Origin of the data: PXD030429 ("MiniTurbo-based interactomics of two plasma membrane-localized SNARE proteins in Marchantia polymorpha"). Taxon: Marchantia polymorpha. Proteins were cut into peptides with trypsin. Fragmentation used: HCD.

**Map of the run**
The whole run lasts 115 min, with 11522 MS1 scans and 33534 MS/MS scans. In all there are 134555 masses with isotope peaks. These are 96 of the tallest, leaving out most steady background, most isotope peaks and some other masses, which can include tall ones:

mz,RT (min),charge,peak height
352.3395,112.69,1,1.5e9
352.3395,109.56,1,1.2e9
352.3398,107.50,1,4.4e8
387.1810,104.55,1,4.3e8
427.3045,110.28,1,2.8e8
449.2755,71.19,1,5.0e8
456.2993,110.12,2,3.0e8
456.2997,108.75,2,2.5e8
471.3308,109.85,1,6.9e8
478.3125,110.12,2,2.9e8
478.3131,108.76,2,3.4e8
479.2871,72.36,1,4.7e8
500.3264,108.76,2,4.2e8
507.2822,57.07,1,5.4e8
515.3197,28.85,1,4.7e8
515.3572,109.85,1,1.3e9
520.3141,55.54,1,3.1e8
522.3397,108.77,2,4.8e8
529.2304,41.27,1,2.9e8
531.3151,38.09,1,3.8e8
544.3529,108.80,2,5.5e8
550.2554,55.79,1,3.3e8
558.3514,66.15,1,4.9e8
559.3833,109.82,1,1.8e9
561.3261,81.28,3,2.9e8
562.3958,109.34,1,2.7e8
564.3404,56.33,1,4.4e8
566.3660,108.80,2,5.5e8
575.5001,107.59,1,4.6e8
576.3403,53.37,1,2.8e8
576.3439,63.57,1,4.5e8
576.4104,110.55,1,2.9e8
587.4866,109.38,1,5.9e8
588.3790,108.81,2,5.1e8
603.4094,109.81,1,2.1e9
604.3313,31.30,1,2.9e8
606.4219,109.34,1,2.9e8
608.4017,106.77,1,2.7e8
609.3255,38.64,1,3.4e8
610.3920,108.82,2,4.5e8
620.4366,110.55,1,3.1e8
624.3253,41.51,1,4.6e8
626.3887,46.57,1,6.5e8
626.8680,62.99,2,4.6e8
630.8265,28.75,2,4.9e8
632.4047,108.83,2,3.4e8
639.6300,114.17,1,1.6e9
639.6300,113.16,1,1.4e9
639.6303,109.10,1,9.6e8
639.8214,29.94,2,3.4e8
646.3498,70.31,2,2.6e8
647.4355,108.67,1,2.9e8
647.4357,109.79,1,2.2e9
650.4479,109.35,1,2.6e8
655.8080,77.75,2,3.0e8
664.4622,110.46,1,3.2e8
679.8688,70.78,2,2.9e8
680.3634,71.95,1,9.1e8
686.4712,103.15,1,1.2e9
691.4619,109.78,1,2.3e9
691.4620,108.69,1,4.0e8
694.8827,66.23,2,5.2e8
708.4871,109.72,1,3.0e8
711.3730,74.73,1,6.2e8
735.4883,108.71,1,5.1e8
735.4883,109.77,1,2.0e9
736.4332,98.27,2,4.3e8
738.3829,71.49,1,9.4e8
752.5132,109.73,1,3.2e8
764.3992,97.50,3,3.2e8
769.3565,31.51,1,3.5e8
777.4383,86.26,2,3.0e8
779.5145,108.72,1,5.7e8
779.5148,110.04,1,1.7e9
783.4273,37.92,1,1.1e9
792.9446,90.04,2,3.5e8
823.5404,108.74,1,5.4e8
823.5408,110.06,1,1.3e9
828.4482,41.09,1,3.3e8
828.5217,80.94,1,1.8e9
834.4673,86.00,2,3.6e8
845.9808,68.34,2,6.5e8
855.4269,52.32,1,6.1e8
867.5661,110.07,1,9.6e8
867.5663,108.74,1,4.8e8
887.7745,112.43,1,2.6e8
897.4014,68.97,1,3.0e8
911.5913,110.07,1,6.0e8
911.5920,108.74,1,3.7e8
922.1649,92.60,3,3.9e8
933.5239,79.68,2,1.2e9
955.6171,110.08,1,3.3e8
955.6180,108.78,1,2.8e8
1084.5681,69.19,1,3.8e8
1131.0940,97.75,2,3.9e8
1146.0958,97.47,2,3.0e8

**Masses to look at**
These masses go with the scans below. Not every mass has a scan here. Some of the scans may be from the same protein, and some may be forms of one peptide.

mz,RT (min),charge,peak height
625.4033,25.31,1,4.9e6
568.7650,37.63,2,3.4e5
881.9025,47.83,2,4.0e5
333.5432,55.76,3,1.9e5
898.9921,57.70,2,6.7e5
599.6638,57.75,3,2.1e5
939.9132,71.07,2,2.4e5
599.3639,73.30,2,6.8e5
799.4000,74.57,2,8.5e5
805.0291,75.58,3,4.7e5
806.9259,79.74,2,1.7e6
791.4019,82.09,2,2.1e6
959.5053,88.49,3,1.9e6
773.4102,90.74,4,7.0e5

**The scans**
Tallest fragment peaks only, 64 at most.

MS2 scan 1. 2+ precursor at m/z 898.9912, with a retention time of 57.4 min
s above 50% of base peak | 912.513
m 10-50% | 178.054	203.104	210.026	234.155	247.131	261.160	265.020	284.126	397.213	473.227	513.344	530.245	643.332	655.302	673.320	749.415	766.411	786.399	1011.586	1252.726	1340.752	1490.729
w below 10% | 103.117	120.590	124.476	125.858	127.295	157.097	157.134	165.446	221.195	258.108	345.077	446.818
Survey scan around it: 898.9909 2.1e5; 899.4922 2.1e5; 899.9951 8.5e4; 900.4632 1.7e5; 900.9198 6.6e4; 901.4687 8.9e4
Peptide call: VGEATSGAIVPSQSPAVVK
P(correct): 90%
Matched peaks:
m/z 157.10: b2
m/z 258.11: int(GEA)
m/z 513.34: y5
m/z 655.30: b8-H2O
m/z 673.32: b8
m/z 786.40: b9
m/z 912.51: y9
m/z 1011.59: y10
m/z 1252.73: y13

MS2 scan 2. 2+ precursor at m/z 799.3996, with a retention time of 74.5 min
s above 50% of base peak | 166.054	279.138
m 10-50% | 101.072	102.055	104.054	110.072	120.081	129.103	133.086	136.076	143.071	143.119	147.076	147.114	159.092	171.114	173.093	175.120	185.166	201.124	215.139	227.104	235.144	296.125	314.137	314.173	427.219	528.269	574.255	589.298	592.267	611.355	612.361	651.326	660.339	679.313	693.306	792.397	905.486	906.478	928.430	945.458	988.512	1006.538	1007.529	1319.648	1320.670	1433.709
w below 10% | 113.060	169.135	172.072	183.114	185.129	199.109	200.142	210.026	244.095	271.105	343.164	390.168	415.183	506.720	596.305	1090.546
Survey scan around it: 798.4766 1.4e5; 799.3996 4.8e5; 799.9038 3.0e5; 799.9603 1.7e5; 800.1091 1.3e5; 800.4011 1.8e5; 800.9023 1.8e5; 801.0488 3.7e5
Peptide call: SNSGPVHLITPSELM[+15.9949]
P(correct): 80%
Matched peaks:
m/z 102.06: imm E
m/z 104.05: imm M
m/z 110.07: imm H
m/z 166.05: y1
m/z 215.14: y2-CH4SO
m/z 271.11: b3-H2O
m/z 279.14: y2
m/z 296.13: int(PSE-H2O)
m/z 314.14: int(PSE)
m/z 390.17: y3-H2O
m/z 415.18: int(TPSE)
m/z 427.22: int(PSEL)
m/z 528.27: y5-CH4SO
m/z 574.26: y5-H2O
m/z 592.27: y5
m/z 651.33: b13-H2O^2+
m/z 660.34: b13^2+
m/z 679.31: b7
m/z 693.31: y6
m/z 792.40: b8
m/z 905.49: b9
m/z 988.51: b10-H2O
m/z 1006.54: b10
m/z 1319.65: b13

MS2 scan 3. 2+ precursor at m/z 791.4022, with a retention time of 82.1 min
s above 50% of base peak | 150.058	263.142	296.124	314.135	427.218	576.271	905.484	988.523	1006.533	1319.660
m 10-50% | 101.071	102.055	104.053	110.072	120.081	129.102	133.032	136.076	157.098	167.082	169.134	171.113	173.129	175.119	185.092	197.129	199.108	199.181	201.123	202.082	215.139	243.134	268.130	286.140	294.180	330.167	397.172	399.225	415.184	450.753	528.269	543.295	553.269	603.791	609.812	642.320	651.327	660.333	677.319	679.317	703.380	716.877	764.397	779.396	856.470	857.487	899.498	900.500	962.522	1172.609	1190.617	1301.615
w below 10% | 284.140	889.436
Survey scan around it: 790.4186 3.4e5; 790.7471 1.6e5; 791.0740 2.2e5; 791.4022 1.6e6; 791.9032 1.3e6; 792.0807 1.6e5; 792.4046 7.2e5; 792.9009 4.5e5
Peptide call: SNSGPVHLITPSELM
P(correct): 99%
Matched peaks:
m/z 102.06: imm E
m/z 104.05: imm M
m/z 110.07: imm H
m/z 150.06: y1
m/z 157.10: int(PS-CO)
m/z 167.08: int(PS-H2O)
m/z 169.13: int(PV-CO)
m/z 171.11: int(TP-CO)
m/z 185.09: int(PS)
m/z 197.13: int(PV)
m/z 199.11: int(TP)
m/z 202.08: b2
m/z 215.14: int(IT)
m/z 243.13: int(EL)
m/z 263.14: y2
m/z 268.13: int(TPS-H2O)
m/z 286.14: int(TPS)
m/z 296.12: int(PSE-H2O)
m/z 314.14: int(PSE)
m/z 330.17: int(SEL)
m/z 399.23: int(ITPS)
m/z 415.18: int(TPSE)
m/z 427.22: int(PSEL)
m/z 543.30: b11-H2O^2+
m/z 576.27: y5
m/z 651.33: b13-H2O^2+
m/z 660.33: b13^2+
m/z 677.32: y6
m/z 679.32: b7
m/z 716.88: b14^2+
m/z 905.48: b9
m/z 988.52: b10-H2O
m/z 1006.53: b10
m/z 1172.61: b12-H2O
m/z 1190.62: b12
m/z 1319.66: b13

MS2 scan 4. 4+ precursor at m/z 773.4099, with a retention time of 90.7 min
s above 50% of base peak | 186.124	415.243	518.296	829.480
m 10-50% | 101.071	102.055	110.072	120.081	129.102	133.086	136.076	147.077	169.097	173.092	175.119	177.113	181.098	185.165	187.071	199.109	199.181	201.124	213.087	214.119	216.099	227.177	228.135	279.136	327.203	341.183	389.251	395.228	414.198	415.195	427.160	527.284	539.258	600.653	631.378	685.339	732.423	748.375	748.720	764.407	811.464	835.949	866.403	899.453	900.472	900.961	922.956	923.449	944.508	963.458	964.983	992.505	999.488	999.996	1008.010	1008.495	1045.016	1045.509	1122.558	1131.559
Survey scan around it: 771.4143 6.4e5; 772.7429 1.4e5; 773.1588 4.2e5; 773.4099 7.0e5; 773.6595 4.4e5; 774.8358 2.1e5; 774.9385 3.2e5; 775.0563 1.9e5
Peptide call: QSNGGLPDKVLSLQHLEESLDPTIELTR isolated at M+1
P(correct): 90%
Matched peaks:
m/z 101.07: a1
m/z 102.06: imm E
m/z 110.07: imm H
m/z 175.12: y1
m/z 181.10: int(PT-H2O)
m/z 186.12: y3-H2O^2+
m/z 199.11: int(PT)
m/z 201.12: int(LS)
m/z 213.09: int(PD)
m/z 216.10: b2
m/z 228.14: int(GGL)
m/z 341.18: int(PDK)
m/z 389.25: y3
m/z 415.24: y7^2+
m/z 427.16: b5-NH3
m/z 518.30: y4
m/z 539.26: b6-H2O
m/z 631.38: y5
m/z 732.42: y6
m/z 811.46: y7-H2O
m/z 829.48: y7
m/z 835.95: b16-NH3^2+
m/z 900.47: b17-NH3^2+
m/z 944.51: y8
m/z 964.98: b18-NH3^2+
m/z 1008.01: b19-H2O^2+
m/z 1122.56: b21-NH3^2+

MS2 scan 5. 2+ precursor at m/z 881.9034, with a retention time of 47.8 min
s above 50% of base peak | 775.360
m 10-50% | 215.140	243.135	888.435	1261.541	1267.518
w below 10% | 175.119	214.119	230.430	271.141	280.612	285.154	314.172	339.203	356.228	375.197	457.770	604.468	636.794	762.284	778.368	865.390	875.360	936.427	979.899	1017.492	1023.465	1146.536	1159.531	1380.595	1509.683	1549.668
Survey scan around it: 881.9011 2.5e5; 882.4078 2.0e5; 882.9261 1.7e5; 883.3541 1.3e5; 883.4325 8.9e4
Peptide call: LEASTDEEIPTSDAER
P(correct): 99%
Matched peaks:
m/z 175.12: y1
m/z 215.14: a2
m/z 243.14: b2
m/z 314.17: b3
m/z 375.20: y3
m/z 775.36: y7
m/z 875.36: b8
m/z 888.44: y8
m/z 1017.49: y9
m/z 1146.54: y10
m/z 1261.54: y11

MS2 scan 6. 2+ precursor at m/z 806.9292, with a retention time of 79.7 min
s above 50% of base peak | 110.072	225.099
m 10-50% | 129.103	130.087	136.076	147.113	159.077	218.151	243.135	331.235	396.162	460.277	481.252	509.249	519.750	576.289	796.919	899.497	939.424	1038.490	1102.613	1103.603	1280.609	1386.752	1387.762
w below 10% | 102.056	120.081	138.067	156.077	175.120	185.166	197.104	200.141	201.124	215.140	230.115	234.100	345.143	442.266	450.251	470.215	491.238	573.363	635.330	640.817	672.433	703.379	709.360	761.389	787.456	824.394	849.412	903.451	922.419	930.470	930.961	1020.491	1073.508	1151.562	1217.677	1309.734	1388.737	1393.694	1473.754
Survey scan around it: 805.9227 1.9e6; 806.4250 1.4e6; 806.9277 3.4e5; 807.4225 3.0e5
Peptide call: not identified

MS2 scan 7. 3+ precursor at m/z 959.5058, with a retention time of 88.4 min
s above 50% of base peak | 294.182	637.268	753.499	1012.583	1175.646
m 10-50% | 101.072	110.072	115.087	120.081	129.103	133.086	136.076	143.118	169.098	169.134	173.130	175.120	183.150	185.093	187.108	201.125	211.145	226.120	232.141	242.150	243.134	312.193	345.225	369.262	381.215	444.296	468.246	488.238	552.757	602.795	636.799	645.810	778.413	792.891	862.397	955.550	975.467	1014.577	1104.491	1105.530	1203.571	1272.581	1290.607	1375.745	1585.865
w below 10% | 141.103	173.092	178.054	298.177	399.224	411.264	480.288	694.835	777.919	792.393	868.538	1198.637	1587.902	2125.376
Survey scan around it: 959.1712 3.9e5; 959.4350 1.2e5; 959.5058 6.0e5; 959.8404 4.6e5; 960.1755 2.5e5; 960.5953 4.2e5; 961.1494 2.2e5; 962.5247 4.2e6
Peptide call: HNGEAQPQLEVSPITVYGSDPVLVLGR isolated at M+1
P(correct): 99%
Matched peaks:
m/z 101.07: imm Q
m/z 110.07: imm H
m/z 136.08: imm Y
m/z 169.10: int(VS-H2O)
m/z 173.13: int(TV-CO)
m/z 175.12: y1
m/z 183.15: int(PI-CO)
m/z 185.09: int(SP)
m/z 187.11: int(VS)
m/z 201.13: int(TV)
m/z 211.15: int(PI)
m/z 226.12: int(QP)
m/z 232.14: y2
m/z 242.15: int(QL)
m/z 243.13: int(LE)
m/z 294.18: int(PIT-H2O)
m/z 298.18: int(SPI)
m/z 312.19: int(PIT)
m/z 345.23: y3
m/z 399.22: int(SPIT)
m/z 411.26: int(PITV)
m/z 444.30: y4
m/z 468.25: int(PQLE)
m/z 488.24: b9^2+
m/z 552.76: b10^2+
m/z 636.80: b12-H2O^2+
m/z 637.27: b6
m/z 645.81: b12^2+
m/z 753.50: y7
m/z 792.39: b15-H2O^2+
m/z 792.89: b15-NH3^2+
m/z 862.40: b8
m/z 868.54: y8
m/z 955.55: y9
m/z 975.47: b9
m/z 1012.58: y10
m/z 1104.49: b10
m/z 1175.65: y11
m/z 1203.57: b11
m/z 1272.58: b12-H2O
m/z 1290.61: b12
m/z 1375.75: y13

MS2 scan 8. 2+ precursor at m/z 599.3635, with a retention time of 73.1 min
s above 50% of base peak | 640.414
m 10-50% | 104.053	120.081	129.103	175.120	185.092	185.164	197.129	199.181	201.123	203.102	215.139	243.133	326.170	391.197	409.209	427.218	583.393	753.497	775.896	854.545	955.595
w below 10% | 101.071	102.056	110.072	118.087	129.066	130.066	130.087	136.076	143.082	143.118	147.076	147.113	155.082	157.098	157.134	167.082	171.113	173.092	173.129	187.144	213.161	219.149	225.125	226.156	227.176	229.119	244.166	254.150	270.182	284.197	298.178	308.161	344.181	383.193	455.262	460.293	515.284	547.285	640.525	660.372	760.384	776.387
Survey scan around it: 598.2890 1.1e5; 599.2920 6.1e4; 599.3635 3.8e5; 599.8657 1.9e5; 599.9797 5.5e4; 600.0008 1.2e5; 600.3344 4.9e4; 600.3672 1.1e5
Peptide call: ELTTIGPVIVR
P(correct): 99%
Matched peaks:
m/z 102.06: a1
m/z 143.12: int(IG-CO)
m/z 155.08: int(GP)
m/z 171.11: int(IG)
m/z 175.12: y1
m/z 185.09: int(TT-H2O)
m/z 185.16: int(VI-CO)
m/z 197.13: int(PV)
m/z 203.10: int(TT)
m/z 213.16: int(VI)
m/z 215.14: a2
m/z 225.13: b2-H2O
m/z 243.13: b2
m/z 254.15: int(GPV)
m/z 326.17: b3-H2O
m/z 344.18: b3
m/z 427.22: b4-H2O
m/z 583.39: y5
m/z 640.41: y6
m/z 753.50: y7
m/z 854.55: y8
m/z 955.60: y9

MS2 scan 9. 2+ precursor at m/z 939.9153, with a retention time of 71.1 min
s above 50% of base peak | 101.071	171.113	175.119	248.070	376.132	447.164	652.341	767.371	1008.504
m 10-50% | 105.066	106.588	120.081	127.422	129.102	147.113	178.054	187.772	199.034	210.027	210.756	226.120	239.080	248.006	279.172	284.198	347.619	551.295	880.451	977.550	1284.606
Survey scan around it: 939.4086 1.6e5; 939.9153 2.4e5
Peptide call: SC[+57.0215]QAM[+15.9949]FEQIDTTFQR isolated at M+1
P(correct): 99%
Matched peaks:
m/z 101.07: imm Q
m/z 120.08: imm F
m/z 175.12: y1
m/z 248.07: b2
m/z 376.13: b3
m/z 447.16: b4
m/z 551.30: y4
m/z 652.34: y5
m/z 767.37: y6
m/z 880.45: y7
m/z 1008.50: y8
m/z 1284.61: y10

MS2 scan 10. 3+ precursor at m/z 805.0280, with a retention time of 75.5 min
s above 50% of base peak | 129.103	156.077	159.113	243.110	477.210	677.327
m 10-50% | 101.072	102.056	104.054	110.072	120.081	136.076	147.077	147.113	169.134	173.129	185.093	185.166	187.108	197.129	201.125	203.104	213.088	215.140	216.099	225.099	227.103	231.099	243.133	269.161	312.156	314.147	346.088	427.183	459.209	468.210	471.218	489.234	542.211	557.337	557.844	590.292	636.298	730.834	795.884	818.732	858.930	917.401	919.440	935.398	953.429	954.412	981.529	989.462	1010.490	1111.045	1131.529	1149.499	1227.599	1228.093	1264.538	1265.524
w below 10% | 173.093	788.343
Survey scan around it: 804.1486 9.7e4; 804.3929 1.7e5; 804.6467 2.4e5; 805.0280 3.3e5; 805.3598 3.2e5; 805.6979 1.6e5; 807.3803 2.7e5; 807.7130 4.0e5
Peptide call: unknown

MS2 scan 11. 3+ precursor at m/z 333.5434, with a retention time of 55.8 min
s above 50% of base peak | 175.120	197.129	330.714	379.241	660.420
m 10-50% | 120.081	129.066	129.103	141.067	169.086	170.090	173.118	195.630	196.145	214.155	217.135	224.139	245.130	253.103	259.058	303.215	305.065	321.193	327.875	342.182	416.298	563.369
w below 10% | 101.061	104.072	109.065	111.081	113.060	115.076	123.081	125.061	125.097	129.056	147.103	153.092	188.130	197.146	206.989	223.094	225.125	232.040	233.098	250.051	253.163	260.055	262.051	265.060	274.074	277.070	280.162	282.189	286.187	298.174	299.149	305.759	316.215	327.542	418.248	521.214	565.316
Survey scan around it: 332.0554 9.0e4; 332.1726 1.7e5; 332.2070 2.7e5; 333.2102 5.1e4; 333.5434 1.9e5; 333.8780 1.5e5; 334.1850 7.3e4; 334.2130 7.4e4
Peptide call: QLPPFLKR
P(correct): 99%
Matched peaks:
m/z 120.08: imm F
m/z 175.12: y1
m/z 214.16: a2
m/z 217.14: int(PF-CO)
m/z 224.14: b2-H2O
m/z 225.13: b2-NH3
m/z 245.13: int(PF)
m/z 253.16: y6^3+
m/z 282.19: y4^2+
m/z 286.19: y2-NH3
m/z 303.22: y2
m/z 321.19: b3-H2O
m/z 327.54: parent-H2O^3+
m/z 330.71: y5^2+
m/z 342.18: int(PPF)
m/z 379.24: y6^2+
m/z 416.30: y3
m/z 418.25: b4-H2O
m/z 563.37: y4
m/z 565.32: b5-H2O
m/z 660.42: y5

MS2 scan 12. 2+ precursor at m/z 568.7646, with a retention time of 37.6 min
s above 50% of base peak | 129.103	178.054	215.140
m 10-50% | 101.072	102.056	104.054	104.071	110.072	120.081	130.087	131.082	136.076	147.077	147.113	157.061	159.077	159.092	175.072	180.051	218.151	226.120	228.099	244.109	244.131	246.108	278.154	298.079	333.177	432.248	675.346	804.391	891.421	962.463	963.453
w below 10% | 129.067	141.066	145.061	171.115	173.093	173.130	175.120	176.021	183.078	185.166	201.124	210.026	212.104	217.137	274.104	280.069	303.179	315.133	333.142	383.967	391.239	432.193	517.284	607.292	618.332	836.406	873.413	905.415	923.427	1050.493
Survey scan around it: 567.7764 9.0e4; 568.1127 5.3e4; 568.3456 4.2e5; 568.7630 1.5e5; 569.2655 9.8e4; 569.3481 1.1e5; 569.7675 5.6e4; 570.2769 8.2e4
Peptide call: SSASEGWVDKA
P(correct): 99%
Matched peaks:
m/z 102.06: imm E
m/z 147.08: a2
m/z 157.06: b2-H2O
m/z 159.09: imm W
m/z 175.07: b2
m/z 201.12: y2-NH3
m/z 218.15: y2
m/z 228.10: b3-H2O
m/z 246.11: b3
m/z 274.10: int(SEG)
m/z 315.13: b4-H2O
m/z 333.14: b4
m/z 333.18: y3
m/z 432.25: y4
m/z 618.33: y5
m/z 675.35: y6
m/z 804.39: y7
m/z 873.41: y8-H2O
m/z 891.42: y8
m/z 962.46: y9

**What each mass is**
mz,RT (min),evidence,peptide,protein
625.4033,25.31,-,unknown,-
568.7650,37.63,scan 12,SSASEGWVDKA,Enhancer of mRNA-decapping protein 4 C-terminal domain-containing protein (A0A176WFF4)
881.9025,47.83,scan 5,LEASTDEEIPTSDAER,Enhancer of mRNA-decapping protein 4 C-terminal domain-containing protein (A0A176WFF4)
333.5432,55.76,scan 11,QLPPFLKR,Enhancer of mRNA-decapping protein 4 C-terminal domain-containing protein (A0A176WFF4)
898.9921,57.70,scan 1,VGEATSGAIVPSQSPAVVK,Enhancer of mRNA-decapping protein 4 C-terminal domain-containing protein (A0A176WFF4)
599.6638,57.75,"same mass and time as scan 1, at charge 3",VGEATSGAIVPSQSPAVVK,Enhancer of mRNA-decapping protein 4 C-terminal domain-containing protein (A0A176WFF4)
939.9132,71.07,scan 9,SC[+57.0215]QAM[+15.9949]FEQIDTTFQR isolated at M+1,Enhancer of mRNA-decapping protein 4 C-terminal domain-containing protein (A0A176WFF4)
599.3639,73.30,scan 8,ELTTIGPVIVR,Enhancer of mRNA-decapping protein 4 C-terminal domain-containing protein (A0A176WFF4)
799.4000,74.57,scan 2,SNSGPVHLITPSELM[+15.9949] (uncertain),"Enhancer of mRNA-decapping protein 4 C-terminal domain-containing protein (A0A176WFF4), if the peptide is right"
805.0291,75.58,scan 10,unknown,-
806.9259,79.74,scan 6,unknown,-
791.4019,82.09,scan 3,SNSGPVHLITPSELM,Enhancer of mRNA-decapping protein 4 C-terminal domain-containing protein (A0A176WFF4)
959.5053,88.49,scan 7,HNGEAQPQLEVSPITVYGSDPVLVLGR isolated at M+1,Enhancer of mRNA-decapping protein 4 C-terminal domain-containing protein (A0A176WFF4)
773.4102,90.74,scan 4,QSNGGLPDKVLSLQHLEESLDPTIELTR isolated at M+1,Enhancer of mRNA-decapping protein 4 C-terminal domain-containing protein (A0A176WFF4)

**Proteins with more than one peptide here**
- Scans 1, 3, 4, 5, 7, 8, 9, 11 and 12: 9 peptides of Enhancer of mRNA-decapping protein 4 C-terminal domain-containing protein (AXG93_4421s1190, A0A176WFF4). These scans cover residues 299-325, 586-596, 823-830, 921-935, 964-979, 1082-1100, 1261-1271, 1348-1362 and 1432-1459 of its 1590 residues. Scan 2 may belong here too.